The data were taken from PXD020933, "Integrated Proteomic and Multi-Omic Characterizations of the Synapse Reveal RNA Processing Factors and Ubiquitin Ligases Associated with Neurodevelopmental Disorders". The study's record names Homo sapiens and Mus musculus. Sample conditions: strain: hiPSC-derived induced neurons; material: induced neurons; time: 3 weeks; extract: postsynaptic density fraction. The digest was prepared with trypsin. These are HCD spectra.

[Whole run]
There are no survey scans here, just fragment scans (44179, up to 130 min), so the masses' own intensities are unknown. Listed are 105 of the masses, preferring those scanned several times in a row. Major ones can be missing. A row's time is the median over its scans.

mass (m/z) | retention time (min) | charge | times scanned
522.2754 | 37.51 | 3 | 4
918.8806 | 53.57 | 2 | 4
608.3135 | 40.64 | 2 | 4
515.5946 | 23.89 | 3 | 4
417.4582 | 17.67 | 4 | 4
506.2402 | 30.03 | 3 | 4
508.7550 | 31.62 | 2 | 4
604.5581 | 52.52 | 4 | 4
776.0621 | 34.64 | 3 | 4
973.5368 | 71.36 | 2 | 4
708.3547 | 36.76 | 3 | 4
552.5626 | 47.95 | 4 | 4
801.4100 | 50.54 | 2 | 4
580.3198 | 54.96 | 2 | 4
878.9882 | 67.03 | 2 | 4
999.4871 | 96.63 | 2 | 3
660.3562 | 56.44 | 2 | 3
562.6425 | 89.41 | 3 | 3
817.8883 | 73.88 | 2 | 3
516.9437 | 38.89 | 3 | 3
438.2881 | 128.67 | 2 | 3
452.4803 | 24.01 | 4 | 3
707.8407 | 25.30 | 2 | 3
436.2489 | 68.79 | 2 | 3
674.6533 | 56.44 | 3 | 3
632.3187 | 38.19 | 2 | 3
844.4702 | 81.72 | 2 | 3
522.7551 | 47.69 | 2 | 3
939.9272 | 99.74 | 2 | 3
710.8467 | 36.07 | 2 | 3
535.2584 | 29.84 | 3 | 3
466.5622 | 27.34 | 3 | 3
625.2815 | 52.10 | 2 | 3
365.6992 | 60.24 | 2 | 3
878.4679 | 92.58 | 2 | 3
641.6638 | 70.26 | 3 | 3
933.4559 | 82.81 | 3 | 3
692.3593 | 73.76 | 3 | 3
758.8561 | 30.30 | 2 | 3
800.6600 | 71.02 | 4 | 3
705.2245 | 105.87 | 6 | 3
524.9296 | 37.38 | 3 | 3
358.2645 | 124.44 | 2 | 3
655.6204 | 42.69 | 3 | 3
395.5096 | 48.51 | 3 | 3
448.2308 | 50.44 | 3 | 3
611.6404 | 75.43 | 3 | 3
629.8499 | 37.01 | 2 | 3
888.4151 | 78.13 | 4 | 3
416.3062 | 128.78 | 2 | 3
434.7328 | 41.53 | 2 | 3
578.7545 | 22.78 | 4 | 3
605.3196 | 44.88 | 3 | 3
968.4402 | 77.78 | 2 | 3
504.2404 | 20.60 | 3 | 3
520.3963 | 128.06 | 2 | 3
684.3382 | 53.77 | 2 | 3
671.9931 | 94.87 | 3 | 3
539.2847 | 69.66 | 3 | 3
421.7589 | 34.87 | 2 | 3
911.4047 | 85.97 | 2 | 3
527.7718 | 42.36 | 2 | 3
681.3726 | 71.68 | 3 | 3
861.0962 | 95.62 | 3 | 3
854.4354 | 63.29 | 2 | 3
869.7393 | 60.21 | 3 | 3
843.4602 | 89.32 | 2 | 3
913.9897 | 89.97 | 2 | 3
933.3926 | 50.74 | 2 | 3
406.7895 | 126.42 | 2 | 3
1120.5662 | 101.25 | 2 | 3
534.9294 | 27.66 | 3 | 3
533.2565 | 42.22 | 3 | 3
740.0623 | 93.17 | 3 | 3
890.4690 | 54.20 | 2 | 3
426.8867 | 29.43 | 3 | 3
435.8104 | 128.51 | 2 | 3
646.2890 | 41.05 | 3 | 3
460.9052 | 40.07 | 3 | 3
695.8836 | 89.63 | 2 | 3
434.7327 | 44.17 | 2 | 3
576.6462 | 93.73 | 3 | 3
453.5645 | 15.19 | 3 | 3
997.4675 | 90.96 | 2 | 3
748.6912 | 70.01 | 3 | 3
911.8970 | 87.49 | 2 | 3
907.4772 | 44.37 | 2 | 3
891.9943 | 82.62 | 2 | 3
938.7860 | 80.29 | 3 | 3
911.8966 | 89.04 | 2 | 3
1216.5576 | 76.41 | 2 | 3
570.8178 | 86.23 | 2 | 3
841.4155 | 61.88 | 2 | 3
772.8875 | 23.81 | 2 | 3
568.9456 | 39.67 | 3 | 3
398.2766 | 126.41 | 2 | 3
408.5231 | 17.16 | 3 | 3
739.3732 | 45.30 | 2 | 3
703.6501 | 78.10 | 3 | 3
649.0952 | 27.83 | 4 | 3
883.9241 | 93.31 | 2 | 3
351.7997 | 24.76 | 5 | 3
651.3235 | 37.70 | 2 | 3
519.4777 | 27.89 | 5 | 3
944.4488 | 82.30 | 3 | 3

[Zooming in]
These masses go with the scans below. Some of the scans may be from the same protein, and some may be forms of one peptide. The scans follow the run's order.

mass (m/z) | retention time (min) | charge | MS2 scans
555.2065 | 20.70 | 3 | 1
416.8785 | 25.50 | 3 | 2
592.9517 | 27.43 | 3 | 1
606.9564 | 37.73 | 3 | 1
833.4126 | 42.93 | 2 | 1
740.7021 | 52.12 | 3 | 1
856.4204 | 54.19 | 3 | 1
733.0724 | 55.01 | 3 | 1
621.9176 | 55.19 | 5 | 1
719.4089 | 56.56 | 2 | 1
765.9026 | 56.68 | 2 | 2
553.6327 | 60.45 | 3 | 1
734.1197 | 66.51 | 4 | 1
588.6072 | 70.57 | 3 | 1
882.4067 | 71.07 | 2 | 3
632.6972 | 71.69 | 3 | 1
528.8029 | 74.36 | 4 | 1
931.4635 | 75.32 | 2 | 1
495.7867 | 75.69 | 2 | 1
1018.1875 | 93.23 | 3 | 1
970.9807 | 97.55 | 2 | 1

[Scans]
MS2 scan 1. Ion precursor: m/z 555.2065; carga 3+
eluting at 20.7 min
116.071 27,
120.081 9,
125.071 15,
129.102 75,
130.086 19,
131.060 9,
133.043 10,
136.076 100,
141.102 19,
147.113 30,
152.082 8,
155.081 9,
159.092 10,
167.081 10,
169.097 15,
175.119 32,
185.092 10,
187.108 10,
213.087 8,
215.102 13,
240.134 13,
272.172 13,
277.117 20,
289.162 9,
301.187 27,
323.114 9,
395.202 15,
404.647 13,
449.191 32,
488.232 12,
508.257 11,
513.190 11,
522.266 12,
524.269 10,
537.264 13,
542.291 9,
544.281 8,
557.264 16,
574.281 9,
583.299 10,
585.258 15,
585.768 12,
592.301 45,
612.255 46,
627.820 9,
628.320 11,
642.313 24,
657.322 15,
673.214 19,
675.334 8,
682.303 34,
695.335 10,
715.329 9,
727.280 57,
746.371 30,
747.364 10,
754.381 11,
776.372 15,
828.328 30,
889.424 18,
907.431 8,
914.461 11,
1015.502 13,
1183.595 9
Potential peptides:
1. NTHC(cam)C(cam)YTDYC(cam)NR (confidence 99%)
Peak assignments: 175.12 y1, 289.16 y2, 449.19 y3, 612.26 y4, 727.28 y5, 828.33 y6, 513.19 b4, 673.21 b5, 133.04 Imm-C(cam), 136.08 Imm-Y

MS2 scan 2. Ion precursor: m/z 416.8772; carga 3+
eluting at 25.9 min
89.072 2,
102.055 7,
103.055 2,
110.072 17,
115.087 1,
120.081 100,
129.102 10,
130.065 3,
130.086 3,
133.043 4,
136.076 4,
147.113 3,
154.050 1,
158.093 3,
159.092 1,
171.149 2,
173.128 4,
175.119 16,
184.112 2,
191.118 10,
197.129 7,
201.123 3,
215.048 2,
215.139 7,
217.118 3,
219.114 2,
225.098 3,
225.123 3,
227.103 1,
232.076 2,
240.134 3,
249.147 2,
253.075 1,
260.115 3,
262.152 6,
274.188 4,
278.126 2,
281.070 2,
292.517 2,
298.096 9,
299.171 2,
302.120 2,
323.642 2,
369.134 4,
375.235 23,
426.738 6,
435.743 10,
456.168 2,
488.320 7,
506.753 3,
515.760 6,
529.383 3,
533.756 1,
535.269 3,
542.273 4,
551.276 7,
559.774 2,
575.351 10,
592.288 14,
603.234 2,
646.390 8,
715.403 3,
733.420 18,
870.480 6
Potential peptides:
1. FAC(cam)HSASLTVR (confidence 99%)
Peak assignments: 175.12 y1, 274.19 y2, 375.24 y3, 488.32 y4, 575.35 y5, 646.39 y6, 733.42 y7, 870.48 y8, 435.74 y8++, 515.76 y9++, 551.28 y10++, 219.11 b2, 603.23 b5, 302.12 b5++, 158.09 y1-NH3, 426.74 y8-H2O++, 506.75 y9-H2O++, 542.27 y10-H2O++, 191.12 a2, 173.13 int. SL-CO, 197.13 int. LT-H2O, 201.12 int. SL, 215.14 int. LT, 225.10 int. HS, 232.08 int. AC(cam), 298.10 int. C(cam)H, 369.13 int. AC(cam)H, 456.17 int. AC(cam)HS, 110.07 Imm-H, 120.08 Imm-F, 133.04 Imm-C(cam)

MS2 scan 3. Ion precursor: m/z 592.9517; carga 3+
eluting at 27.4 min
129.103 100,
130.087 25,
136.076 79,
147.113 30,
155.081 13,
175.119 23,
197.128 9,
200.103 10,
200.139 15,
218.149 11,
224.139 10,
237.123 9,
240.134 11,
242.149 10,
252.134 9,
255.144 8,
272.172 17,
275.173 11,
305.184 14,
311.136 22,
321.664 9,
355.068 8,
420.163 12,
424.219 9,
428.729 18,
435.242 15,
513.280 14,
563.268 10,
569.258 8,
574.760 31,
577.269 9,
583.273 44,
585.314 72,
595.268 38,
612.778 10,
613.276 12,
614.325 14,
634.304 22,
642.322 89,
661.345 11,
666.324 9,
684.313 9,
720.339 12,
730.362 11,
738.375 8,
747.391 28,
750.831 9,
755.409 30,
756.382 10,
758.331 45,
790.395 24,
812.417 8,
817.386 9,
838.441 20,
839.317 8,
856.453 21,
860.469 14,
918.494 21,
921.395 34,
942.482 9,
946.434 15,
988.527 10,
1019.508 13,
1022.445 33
Potential peptides:
1. LRENELTYYC(cam)C(cam)KK (confidence 99%)
Peak assignments: 147.11 y1, 435.24 y3, 595.27 y4, 758.33 y5, 921.40 y6, 1022.45 y7, 513.28 b4, 642.32 b5, 321.66 b5++, 755.41 b6, 856.45 b7, 428.73 b7++, 1019.51 b8, 129.10 y1-H2O, 130.09 y1-NH3, 738.38 b6-NH3, 838.44 b7-H2O, 614.33 a5, 136.08 Imm-Y

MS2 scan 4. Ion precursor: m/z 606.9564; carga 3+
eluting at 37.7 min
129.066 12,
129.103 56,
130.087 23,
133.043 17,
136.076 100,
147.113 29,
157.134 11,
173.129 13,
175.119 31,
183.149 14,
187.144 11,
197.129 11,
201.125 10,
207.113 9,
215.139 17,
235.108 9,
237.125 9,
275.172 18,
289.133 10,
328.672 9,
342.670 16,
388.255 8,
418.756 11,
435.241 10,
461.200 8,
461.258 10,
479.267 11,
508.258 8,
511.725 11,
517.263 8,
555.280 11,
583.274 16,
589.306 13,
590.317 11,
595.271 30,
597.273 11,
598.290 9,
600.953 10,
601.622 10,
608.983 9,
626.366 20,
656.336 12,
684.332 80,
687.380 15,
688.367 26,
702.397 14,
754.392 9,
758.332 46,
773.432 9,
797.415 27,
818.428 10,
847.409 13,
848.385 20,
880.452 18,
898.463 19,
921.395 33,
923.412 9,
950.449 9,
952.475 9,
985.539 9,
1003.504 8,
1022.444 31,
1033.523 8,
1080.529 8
Against scan 3, the neutral mass is about 42.01 Da heavier. Shared peaks include scan 3's y1, y3, y4, y5, y6 and y7. Moved by the same mass, divided by the ion's charge: that scan's b5 to 684.33, b5++ to 342.67, b6 to 797.42, b7 to 898.46.
Potential peptides:
1. (ac)-LRENELTYYC(cam)C(cam)KK (confidence 75%)
2. anything else (confidence 25%)
Peak assignments: 147.11 y1, 435.24 y3, 595.27 y4, 758.33 y5, 921.40 y6, 461.20 y6++, 1022.44 y7, 511.73 y7++, 684.33 b5, 342.67 b5++, 797.42 b6, 898.46 b7, 129.10 y1-H2O, 130.09 y1-NH3, 880.45 b7-H2O, 656.34 a5, 600.95 precursor-H2O+++, 187.14 int. LT-CO, 197.13 int. LT-H2O, 215.14 int. LT, 289.13 int. C(cam)K, 133.04 Imm-C(cam), 136.08 Imm-Y

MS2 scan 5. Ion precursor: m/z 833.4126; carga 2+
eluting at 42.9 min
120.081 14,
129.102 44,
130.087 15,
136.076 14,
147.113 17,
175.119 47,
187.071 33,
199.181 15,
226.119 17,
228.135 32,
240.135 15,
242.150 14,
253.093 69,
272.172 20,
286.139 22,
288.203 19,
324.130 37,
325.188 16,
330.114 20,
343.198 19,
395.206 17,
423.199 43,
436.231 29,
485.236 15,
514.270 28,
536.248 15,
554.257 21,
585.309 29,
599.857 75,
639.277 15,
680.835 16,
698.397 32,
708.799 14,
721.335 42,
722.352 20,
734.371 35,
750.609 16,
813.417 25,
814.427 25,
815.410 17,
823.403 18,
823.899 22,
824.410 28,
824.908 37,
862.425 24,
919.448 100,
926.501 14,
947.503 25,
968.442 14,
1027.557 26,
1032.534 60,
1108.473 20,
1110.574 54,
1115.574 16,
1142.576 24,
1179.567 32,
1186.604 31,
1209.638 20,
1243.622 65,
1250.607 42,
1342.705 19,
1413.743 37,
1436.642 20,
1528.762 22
Potential peptides:
1. HDAVTDTIDIAPNQR (confidence 99%)
Peak assignments: 175.12 y1, 514.27 y4, 585.31 y5, 698.40 y6, 813.42 y7, 926.50 y8, 1027.56 y9, 1142.58 y10, 1243.62 y11, 1342.71 y12, 1413.74 y13, 1528.76 y14, 253.09 b2, 324.13 b3, 423.20 b4, 639.28 b6, 968.44 b9, 395.21 a4, 824.41 precursor-H2O++, 824.91 precursor-NH3++, 286.14 int. DAV, 814.43 y7 isotope

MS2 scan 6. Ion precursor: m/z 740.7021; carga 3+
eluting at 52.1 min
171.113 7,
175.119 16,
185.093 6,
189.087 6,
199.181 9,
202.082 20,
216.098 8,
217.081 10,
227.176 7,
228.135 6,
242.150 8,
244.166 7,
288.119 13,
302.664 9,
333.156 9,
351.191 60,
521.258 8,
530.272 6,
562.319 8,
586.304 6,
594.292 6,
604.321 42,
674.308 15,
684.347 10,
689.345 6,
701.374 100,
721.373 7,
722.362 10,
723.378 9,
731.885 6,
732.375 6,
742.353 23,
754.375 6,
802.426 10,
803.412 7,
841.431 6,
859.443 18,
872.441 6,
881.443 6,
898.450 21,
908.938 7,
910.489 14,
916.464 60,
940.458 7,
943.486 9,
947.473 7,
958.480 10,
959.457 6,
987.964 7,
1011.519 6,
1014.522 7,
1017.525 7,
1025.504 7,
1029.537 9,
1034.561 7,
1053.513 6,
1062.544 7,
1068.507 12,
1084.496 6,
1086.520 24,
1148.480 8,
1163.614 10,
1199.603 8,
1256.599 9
Potential peptides:
1. FGQAATM(cam)EGIGAIGGTPPAFNR (confidence 20%)
2. FGQAATME(cam)GIGAIGGTPPAFNR (confidence 10%)
3. (cam)-FGQAATMEGIGAIGGTPPAFNR (confidence 5%)
4. anything else (confidence 65%)
Peak assignments for the leading candidate: 175.12 y1, 604.32 y5, 302.66 y5++, 701.37 y6, 351.19 y6++, 802.43 y7, 859.44 y8, 916.46 y9, 333.16 b3, 684.35 y6-NH3, 841.43 y8-H2O, 898.45 y9-H2O, 171.11 int. GI, 216.10 int. GGT, 228.14 int. GIG, 242.15 int. IGA

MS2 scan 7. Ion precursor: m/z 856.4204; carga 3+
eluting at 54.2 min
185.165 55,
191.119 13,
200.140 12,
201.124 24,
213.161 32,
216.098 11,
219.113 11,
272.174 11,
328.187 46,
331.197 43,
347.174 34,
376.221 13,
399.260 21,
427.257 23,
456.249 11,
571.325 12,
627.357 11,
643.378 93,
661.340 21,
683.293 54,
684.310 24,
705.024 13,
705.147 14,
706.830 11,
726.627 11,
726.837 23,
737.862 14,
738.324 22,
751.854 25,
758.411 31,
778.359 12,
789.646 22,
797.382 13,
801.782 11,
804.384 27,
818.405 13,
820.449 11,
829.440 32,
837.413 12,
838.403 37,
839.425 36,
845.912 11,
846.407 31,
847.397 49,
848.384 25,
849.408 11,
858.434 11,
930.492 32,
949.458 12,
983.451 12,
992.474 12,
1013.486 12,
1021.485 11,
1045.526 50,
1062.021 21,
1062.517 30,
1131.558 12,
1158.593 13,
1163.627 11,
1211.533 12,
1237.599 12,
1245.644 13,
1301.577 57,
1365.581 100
Potential peptides:
1. LVDVIC(cam)EKM(ox)SESLDTADPAVTGAK picked at isotope +2 (confidence 90%)
Peak assignments: 376.22 y4, 643.38 y7, 758.41 y8, 829.44 y9, 930.49 y10, 1045.53 y11, 1158.59 y12, 1245.64 y13, 213.16 b2, 328.19 b3, 427.26 b4, 200.14 y2-H2O, 201.12 y2-NH3, 751.85 b13-H2O++, 185.17 a2, 399.26 a4

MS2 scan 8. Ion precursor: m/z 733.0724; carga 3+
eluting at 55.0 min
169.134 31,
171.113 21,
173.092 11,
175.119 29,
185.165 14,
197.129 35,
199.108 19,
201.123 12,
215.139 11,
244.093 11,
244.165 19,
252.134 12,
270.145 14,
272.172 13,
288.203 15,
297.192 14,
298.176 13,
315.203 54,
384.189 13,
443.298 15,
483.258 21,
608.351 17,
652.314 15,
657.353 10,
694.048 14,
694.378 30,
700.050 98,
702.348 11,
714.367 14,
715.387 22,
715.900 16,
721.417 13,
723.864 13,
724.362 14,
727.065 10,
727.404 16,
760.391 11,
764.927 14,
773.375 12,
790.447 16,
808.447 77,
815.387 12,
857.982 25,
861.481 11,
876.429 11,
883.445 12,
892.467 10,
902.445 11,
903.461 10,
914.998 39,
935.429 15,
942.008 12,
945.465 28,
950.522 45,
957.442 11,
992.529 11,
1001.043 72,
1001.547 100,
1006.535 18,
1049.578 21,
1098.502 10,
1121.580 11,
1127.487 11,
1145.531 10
Potential peptides:
1. VPTANVSVVDLTC(cam)RLEKPAK (confidence 99%)
Peak assignments: 315.20 y3, 443.30 y4, 1001.55 y8, 608.35 y10++, 764.93 y13++, 808.45 y14++, 857.98 y15++, 915.00 y16++, 950.52 y17++, 1001.04 y18++, 1049.58 y19++, 700.05 y19+++, 197.13 b2, 298.18 b3, 483.26 b5, 942.01 b17++, 201.12 y2-NH3, 297.19 y3-H2O, 657.35 y11-NH3++, 992.53 y18-NH3++, 169.13 a2, 727.07 precursor-H2O+++, 727.40 precursor-NH3+++, 171.11 int. PT-CO, 173.09 int. TA, 199.11 int. PT, 215.14 int. LT, 252.13 int. PTA-H2O, 270.15 int. PTA, 384.19 int. PTAN

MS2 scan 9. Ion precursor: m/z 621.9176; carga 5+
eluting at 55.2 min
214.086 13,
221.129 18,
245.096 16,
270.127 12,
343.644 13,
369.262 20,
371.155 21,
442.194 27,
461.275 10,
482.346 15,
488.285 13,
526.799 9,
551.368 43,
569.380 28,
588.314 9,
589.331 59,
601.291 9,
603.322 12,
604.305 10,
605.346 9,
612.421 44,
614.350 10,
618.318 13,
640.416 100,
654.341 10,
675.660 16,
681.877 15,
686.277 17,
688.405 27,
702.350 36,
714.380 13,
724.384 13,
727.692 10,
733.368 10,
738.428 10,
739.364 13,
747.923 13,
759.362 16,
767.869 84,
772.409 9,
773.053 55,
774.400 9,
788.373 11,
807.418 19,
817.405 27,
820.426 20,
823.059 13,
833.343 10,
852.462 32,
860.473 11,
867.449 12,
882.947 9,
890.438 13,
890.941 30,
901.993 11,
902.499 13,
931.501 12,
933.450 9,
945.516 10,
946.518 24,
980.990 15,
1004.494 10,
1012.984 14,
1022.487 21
Potential peptides:
1. RVIISAPSADAPM(ox)FVMGVNHEKYDNSLK (confidence 90%)
Peak assignments: 461.28 y4, 739.36 y6, 702.35 y12++, 767.87 y13++, 817.41 y14++, 890.94 y15++, 1012.98 y17++, 675.66 y17+++, 369.26 b3, 482.35 b4, 569.38 b5, 640.42 b6, 759.36 y13-NH3++, 980.99 y17-CH4SO++, 551.37 b5-H2O, 654.34 b13-H2O++, 612.42 a6, 618.32 precursor-H2O^5, 371.16 int. PSAD, 442.19 int. PSADA

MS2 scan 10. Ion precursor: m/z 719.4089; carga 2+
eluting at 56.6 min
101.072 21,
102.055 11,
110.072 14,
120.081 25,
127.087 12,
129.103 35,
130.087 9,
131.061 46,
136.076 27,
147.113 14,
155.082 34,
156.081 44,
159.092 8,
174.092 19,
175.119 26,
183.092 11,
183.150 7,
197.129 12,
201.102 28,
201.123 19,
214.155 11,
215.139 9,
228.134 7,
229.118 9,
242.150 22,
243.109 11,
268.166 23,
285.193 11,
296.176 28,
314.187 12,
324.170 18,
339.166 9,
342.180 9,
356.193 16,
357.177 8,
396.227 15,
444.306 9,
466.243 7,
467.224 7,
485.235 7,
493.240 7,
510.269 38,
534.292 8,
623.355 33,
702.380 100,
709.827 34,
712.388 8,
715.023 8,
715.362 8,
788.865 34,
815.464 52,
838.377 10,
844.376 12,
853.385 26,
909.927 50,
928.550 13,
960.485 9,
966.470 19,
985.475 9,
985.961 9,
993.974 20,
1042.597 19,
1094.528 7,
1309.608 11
Potential peptides:
1. (+26)-GALQNIIPASTGAAK (confidence 90%)
Peak assignments: 147.11 y1, 534.29 y6, 702.38 y8, 815.46 y9, 928.55 y10, 1042.60 y11, 155.08 b2, 268.17 b3, 396.23 b4, 510.27 b5, 623.36 b6, 129.10 y1-H2O, 130.09 y1-NH3, 201.12 y2-NH3, 493.24 b5-NH3, 127.09 a2, 356.19 int. LQN, 357.18 int. PAST, 485.24 int. PASTGA, 101.07 Imm-Q

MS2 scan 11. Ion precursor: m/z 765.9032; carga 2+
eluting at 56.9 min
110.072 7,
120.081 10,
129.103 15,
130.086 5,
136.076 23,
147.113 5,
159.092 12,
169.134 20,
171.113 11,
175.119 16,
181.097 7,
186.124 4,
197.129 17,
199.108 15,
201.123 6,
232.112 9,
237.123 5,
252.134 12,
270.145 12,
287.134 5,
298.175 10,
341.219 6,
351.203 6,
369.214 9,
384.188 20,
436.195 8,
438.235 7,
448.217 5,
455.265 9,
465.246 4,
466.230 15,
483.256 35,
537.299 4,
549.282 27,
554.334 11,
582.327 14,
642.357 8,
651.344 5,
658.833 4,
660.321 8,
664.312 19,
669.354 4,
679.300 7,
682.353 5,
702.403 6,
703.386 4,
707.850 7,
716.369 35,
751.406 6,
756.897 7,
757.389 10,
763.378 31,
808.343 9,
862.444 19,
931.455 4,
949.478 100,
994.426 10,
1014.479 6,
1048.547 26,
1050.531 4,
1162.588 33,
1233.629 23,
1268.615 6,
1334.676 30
Compared with scan 8, the neutral mass is about 666.40 Da lighter. Recurring here: that scan's b2, b3 and b5. Shifted by that mass, divided by the ion's charge: that scan's y19++ to 716.37 (y13++ here).
Potential peptides:
1. VPTANVSVVDLTC(cam)R (confidence 99%)
Peak assignments: 175.12 y1, 436.20 y3, 549.28 y4, 664.31 y5, 763.38 y6, 862.44 y7, 949.48 y8, 1048.55 y9, 1162.59 y10, 1233.63 y11, 1334.68 y12, 716.37 y13++, 197.13 b2, 298.18 b3, 369.21 b4, 483.26 b5, 582.33 b6, 669.35 b7, 658.83 y12-H2O++, 707.85 y13-NH3++, 351.20 b4-H2O, 465.25 b5-H2O, 466.23 b5-NH3, 651.34 b7-H2O, 751.41 b8-NH3, 169.13 a2, 341.22 a4, 455.27 a5, 554.33 a6, 756.90 precursor-H2O++, 757.39 precursor-NH3++, 171.11 int. PT-CO, 181.10 int. PT-H2O, 199.11 int. PT, 252.13 int. PTA-H2O, 270.15 int. PTA, 287.13 int. TAN, 384.19 int. PTAN

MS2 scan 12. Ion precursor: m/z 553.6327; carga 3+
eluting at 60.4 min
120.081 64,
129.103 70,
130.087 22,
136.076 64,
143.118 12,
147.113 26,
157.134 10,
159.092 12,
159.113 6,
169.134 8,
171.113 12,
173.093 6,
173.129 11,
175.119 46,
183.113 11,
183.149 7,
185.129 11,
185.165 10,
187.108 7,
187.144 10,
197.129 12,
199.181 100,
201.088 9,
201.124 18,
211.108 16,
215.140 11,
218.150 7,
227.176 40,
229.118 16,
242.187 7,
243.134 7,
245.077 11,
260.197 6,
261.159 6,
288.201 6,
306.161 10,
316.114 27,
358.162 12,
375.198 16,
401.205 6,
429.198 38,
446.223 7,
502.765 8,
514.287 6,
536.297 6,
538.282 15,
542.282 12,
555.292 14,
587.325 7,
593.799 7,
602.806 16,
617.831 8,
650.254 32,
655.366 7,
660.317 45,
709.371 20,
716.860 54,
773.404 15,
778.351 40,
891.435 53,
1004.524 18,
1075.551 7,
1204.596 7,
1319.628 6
Potential peptides:
1. LLIDEAILKC(cam)DAER (confidence 99%)
Peak assignments: 175.12 y1, 375.20 y3, 650.25 y5, 778.35 y6, 891.44 y7, 446.22 y7++, 1004.52 y8, 502.77 y8++, 1075.55 y9, 538.28 y9++, 1204.60 y10, 602.81 y10++, 1319.63 y11, 660.32 y11++, 716.86 y12++, 773.40 y13++, 227.18 b2, 655.37 b6, 593.80 y10-H2O++, 199.18 a2, 157.13 int. AI-CO, 173.09 int. EA-CO, 185.13 int. AI, 201.09 int. EA, 201.12 int. ID-CO, 229.12 int. ID, 242.19 int. LK, 245.08 int. DE, 316.11 int. DEA, 358.16 int. IDE, 429.20 int. IDEA

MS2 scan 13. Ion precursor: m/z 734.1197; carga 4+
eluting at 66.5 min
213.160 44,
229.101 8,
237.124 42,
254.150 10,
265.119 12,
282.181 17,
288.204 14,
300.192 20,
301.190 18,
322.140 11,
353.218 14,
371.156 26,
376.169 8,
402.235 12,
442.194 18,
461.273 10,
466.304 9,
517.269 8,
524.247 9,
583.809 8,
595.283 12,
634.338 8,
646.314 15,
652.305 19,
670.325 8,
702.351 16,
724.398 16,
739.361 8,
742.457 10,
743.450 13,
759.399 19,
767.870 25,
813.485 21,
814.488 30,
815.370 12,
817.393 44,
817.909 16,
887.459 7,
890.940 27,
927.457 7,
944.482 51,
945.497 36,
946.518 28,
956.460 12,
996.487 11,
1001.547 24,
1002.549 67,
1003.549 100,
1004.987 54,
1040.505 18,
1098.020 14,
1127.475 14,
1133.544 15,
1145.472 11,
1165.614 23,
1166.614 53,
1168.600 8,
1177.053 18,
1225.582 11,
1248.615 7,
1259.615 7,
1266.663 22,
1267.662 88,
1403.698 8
Against scan 9, the neutral mass is about 172.10 Da lighter. Recurring here: scan 9's y4, y6, y12++, y13++ and y15++.
Potential peptides:
1. VIISAPSADAPMFVMGVNHEKYDNSLK (confidence 98%)
Peak assignments: 461.27 y4, 739.36 y6, 1403.70 y12, 702.35 y12++, 767.87 y13++, 890.94 y15++, 956.46 y16++, 1004.99 y17++, 670.33 y17+++, 1040.51 y18++, 1098.02 y19++, 1177.05 y21++, 1225.58 y22++, 213.16 b2, 466.30 b5-H2O, 371.16 int. PSAD, 376.17 int. PMF, 442.19 int. PSADA
Another precursor seems to contribute: HSAEVAGYQDSIGQLENDLR [z=3] - 288.20 y2, 524.25 b5, 595.28 b6, 646.31 y5, 652.31 b7, 759.40 y6, 815.37 b8, 887.46 y7, 944.48 y8

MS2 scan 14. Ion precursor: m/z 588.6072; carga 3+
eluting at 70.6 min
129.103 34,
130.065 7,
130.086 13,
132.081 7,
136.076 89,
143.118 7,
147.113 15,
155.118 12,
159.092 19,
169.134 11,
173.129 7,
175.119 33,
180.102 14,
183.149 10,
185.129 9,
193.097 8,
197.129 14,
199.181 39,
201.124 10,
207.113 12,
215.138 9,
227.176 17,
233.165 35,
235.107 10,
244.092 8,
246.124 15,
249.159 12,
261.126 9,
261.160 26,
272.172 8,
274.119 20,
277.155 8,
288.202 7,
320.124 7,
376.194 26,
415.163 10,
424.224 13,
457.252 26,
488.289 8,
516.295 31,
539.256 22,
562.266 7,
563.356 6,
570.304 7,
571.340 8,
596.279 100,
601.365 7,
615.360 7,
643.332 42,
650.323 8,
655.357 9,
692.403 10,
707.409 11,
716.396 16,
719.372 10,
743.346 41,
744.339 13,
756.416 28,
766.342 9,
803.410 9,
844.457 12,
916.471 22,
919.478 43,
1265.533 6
Potential peptides:
1. LISWYDNEFGYSNR (confidence 90%)
Peak assignments: 175.12 y1, 376.19 y3, 539.26 y4, 596.28 y5, 743.35 y6, 227.18 b2, 261.13 y4-H2O++, 199.18 a2, 136.08 Imm-Y, 159.09 Imm-W

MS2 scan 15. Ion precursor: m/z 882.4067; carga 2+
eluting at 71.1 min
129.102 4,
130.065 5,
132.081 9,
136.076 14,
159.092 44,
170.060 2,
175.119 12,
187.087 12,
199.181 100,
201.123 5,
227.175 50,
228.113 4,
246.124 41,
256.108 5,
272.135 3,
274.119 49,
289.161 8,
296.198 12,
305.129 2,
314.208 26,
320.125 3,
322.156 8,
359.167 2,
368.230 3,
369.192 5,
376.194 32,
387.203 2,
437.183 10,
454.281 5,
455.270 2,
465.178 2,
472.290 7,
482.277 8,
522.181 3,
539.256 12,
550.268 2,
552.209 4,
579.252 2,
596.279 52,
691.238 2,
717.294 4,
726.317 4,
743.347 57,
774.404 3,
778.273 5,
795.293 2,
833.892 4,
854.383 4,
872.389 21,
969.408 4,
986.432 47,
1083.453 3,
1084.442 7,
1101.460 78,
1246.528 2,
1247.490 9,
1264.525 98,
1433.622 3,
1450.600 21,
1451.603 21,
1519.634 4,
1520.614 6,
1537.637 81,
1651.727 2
Same neutral mass as scan 14, in a different charge state. Shared peaks include that scan's b2, y1, y3, y4, y5 and y6.
Potential peptides:
1. LISWYDNEFGYSNR (confidence 99%)
Peak assignments: 175.12 y1, 289.16 y2, 376.19 y3, 539.26 y4, 596.28 y5, 743.35 y6, 872.39 y7, 986.43 y8, 1101.46 y9, 1264.53 y10, 1450.60 y11, 1537.64 y12, 227.18 b2, 314.21 b3, 272.14 y2-NH3, 359.17 y3-NH3, 579.25 y5-NH3, 726.32 y6-NH3, 854.38 y7-H2O, 969.41 y8-NH3, 1083.45 y9-H2O, 1084.44 y9-NH3, 1247.49 y10-NH3, 717.29 y11-NH3++, 1519.63 y12-H2O, 1520.61 y12-NH3, 296.20 b3-H2O, 482.28 b4-H2O, 199.18 a2, 201.12 int. IS, 246.12 int. SW-CO, 256.11 int. SW-H2O, 274.12 int. SW, 369.19 int. ISW-H2O, 387.20 int. ISW, 437.18 int. SWY, 465.18 int. WYD, 522.18 int. YDNE, 550.27 int. ISWY, 552.21 int. SWYD, 136.08 Imm-Y, 159.09 Imm-W, 1451.60 y11 isotope

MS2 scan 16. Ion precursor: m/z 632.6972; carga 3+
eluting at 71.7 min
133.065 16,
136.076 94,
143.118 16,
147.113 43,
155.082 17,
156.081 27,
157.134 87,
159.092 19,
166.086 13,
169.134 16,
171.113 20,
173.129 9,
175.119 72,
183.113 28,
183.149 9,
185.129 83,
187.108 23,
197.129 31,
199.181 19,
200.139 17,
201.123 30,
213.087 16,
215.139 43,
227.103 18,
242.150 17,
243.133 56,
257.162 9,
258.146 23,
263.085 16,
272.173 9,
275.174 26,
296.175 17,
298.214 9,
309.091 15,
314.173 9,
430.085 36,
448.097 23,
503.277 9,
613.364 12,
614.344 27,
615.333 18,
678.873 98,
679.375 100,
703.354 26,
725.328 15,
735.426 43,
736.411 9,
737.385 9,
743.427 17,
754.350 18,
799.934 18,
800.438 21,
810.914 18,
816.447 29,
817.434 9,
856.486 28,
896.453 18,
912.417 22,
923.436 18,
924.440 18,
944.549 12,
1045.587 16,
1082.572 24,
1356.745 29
Potential peptides:
1. LALELPDVTKEDLAIQK (confidence 99%)
Peak assignments: 147.11 y1, 275.17 y2, 816.45 y7, 944.55 y8, 1045.59 y9, 1356.75 y12, 678.87 y12++, 735.43 y13++, 799.93 y14++, 856.49 y15++, 185.13 b2, 298.21 b3, 257.16 y2-H2O, 258.15 y2-NH3, 157.13 a2, 314.17 int. ALE, 679.38 y12++ isotope, 800.44 y14++ isotope

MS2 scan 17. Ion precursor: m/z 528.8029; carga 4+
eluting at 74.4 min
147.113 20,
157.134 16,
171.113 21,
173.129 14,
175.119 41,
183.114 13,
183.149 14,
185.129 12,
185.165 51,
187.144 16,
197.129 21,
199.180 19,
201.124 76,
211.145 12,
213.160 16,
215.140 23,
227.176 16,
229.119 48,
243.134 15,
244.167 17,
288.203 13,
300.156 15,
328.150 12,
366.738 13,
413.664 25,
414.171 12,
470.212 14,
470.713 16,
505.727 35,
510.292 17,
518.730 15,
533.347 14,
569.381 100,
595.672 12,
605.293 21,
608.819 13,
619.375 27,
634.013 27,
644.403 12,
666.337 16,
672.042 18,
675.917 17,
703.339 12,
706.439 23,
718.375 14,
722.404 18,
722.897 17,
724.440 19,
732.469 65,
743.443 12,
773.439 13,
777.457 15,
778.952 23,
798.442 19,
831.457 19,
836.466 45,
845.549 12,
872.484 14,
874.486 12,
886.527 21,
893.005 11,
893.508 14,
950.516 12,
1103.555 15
Potential peptides:
1. VLDLDLFRVDKGGDPALIR (confidence 99%)
Peak assignments: 175.12 y1, 288.20 y2, 569.38 y5, 798.44 y8, 722.40 y13++, 778.95 y14++, 836.47 y15++, 893.01 y16++, 595.67 y16+++, 950.52 y17++, 634.01 y17+++, 213.16 b2, 185.17 a2, 893.51 y16++ isotope

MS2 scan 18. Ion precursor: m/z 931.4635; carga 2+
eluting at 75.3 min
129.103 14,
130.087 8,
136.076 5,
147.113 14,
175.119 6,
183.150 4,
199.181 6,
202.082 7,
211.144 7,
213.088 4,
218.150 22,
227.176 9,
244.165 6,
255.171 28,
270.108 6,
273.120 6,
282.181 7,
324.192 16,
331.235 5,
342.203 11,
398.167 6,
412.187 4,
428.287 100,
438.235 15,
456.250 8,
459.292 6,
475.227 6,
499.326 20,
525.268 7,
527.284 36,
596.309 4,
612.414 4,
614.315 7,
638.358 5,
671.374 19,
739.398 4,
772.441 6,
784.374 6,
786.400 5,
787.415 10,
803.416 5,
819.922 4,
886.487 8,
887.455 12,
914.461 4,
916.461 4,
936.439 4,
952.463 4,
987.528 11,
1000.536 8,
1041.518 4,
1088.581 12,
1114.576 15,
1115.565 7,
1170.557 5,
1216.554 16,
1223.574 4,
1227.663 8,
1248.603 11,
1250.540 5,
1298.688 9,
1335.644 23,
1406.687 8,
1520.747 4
Potential peptides:
1. (fo)-IISNASC(cam)TTNC(cam)LAPLAK (confidence 85%)
2. anything else (confidence 15%)
Peak assignments: 147.11 y1, 218.15 y2, 331.24 y3, 428.29 y4, 499.33 y5, 612.41 y6, 772.44 y7, 886.49 y8, 987.53 y9, 1088.58 y10, 1248.60 y11, 1335.64 y12, 1406.69 y13, 255.17 b2, 342.20 b3, 456.25 b4, 527.28 b5, 614.32 b6, 129.10 y1-H2O, 130.09 y1-NH3, 324.19 b3-H2O, 438.24 b4-H2O, 596.31 b6-H2O, 227.18 a2, 183.15 int. PL-CO, 202.08 int. SN, 211.14 int. PL, 273.12 int. SNA, 282.18 int. LAP

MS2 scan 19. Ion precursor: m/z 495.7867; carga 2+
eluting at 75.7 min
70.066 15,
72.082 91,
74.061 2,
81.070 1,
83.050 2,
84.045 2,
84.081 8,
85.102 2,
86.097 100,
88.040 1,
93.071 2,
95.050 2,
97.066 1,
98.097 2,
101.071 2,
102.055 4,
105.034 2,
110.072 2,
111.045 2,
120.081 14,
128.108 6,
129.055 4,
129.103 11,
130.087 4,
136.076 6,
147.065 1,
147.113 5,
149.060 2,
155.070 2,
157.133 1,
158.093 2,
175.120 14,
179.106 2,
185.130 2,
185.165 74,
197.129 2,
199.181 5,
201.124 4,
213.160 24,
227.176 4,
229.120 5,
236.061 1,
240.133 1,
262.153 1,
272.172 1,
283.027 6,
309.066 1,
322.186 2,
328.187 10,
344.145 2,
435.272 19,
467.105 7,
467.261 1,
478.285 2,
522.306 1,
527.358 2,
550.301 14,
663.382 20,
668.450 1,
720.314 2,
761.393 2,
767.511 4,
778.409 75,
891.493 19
Potential peptides:
1. VLDLDLFR (confidence 99%)
Peak assignments: 175.12 y1, 322.19 y2, 435.27 y3, 550.30 y4, 663.38 y5, 778.41 y6, 891.49 y7, 213.16 b2, 328.19 b3, 158.09 y1-NH3, 185.17 a2, 201.12 int. LD-CO, 229.12 int. LD, 344.15 int. DLD, 72.08 Imm-V, 86.10 Imm-L/I, 88.04 Imm-D, 120.08 Imm-F

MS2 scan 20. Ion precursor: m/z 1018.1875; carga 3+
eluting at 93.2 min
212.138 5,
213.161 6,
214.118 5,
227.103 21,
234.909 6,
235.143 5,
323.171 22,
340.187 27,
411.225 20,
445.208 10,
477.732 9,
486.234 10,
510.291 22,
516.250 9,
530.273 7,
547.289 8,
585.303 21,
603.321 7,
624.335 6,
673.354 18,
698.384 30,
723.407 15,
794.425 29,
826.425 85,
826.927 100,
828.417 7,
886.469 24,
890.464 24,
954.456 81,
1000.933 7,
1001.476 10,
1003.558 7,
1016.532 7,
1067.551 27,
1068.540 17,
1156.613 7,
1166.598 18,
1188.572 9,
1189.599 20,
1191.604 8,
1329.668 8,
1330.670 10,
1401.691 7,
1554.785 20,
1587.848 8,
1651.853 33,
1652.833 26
Potential peptides:
1. NVPEIAVYPAFEAPPQYVLPTYEM(ox)AVK (confidence 90%)
Peak assignments: 954.46 y8, 477.73 y8++, 1067.55 y9, 1166.60 y10, 1329.67 y11, 1554.79 y13, 1651.85 y14, 826.43 y14++, 214.12 b2, 624.34 b6, 723.41 b7, 886.47 b8, 1330.67 b12, 1401.69 b13, 890.46 y8-CH4SO, 1587.85 y14-CH4SO, 794.43 y14-CH4SO++, 323.17 int. PPQ, 340.19 int. PEI, 411.23 int. PEIA, 445.21 int. PAFE, 486.23 int. PPQY, 510.29 int. PEIAV, 585.30 int. PPQYV, 673.35 int. PEIAVY, 698.38 int. PPQYVL, 826.93 y14++ isotope

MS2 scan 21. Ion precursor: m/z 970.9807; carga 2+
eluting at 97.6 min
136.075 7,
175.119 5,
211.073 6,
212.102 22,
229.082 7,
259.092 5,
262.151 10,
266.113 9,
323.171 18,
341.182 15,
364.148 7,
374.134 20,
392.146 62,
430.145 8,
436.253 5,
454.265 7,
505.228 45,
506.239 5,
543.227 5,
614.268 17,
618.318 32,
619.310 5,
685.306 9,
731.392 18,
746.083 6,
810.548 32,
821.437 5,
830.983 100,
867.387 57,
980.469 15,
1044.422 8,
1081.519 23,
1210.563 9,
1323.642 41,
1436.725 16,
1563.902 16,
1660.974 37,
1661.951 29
Potential peptides:
1. (+26)-DSYLILETLPTEYDSR (confidence 85%)
2. anything else (confidence 15%)
Peak assignments: 175.12 y1, 262.15 y2, 867.39 y7, 980.47 y8, 1081.52 y9, 1210.56 y10, 1323.64 y11, 1436.73 y12, 229.08 b2, 392.15 b3, 505.23 b4, 618.32 b5, 731.39 b6, 211.07 b2-H2O, 374.13 b3-H2O, 364.15 a3, 136.08 Imm-Y

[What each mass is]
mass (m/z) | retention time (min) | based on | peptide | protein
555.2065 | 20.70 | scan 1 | NTHC(cam)C(cam)YTDYC(cam)NR | ACVR1B
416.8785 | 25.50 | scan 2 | FAC(cam)HSASLTVR | NONO
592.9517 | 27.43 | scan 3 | LRENELTYYC(cam)C(cam)KK | CD59
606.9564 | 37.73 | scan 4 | (ac)-LRENELTYYC(cam)C(cam)KK (uncertain) | CD59, if the peptide is right
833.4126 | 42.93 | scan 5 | HDAVTDTIDIAPNQR | ACVR1B
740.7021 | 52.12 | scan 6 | FGQAATM(cam)EGIGAIGGTPPAFNR (only a guess) | NONO, if the peptide is right
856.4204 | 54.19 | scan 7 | LVDVIC(cam)EKM(ox)SESLDTADPAVTGAK picked at isotope +2 | RAB3A
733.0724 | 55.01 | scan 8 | VPTANVSVVDLTC(cam)RLEKPAK | GAPDH
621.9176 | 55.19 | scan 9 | RVIISAPSADAPM(ox)FVMGVNHEKYDNSLK | GAPDH
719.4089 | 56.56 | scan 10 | (+26)-GALQNIIPASTGAAK | GAPDH
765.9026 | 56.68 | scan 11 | VPTANVSVVDLTC(cam)R | GAPDH
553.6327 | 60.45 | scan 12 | LLIDEAILKC(cam)DAER | SARS1
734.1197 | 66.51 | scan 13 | VIISAPSADAPMFVMGVNHEKYDNSLK | GAPDH
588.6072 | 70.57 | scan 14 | LISWYDNEFGYSNR | GAPDH
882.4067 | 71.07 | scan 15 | LISWYDNEFGYSNR | GAPDH
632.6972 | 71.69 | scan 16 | LALELPDVTKEDLAIQK | RMDN3
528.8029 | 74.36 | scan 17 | VLDLDLFRVDKGGDPALIR | SARS1
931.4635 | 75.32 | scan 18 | (fo)-IISNASC(cam)TTNC(cam)LAPLAK | GAPDH
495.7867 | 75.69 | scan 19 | VLDLDLFR | SARS1
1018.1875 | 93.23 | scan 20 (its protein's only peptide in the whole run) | NVPEIAVYPAFEAPPQYVLPTYEM(ox)AVK | LAPTM4A (rests on one peptide)
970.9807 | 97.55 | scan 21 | (+26)-DSYLILETLPTEYDSR | PSMC3

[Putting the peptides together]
- Scans 1 and 5: 2 peptides of Activin receptor type-1B (ACVR1B, P36896). These scans cover residues 92-103 and 360-374 of its 505 residues.
- Scans 8, 9, 10, 11, 13, 14, 15 and 18: 7 peptides of Glyceraldehyde-3-phosphate dehydrogenase (GAPDH, P04406). These scans cover residues 118-162, 201-215, 235-254 and 310-323 of its 335 residues.
- Scans 12, 17 and 19: 3 peptides of Serine--tRNA ligase, cytoplasmic (SARS1, P49591). These scans cover residues 2-20 and 108-121 of its 514 residues.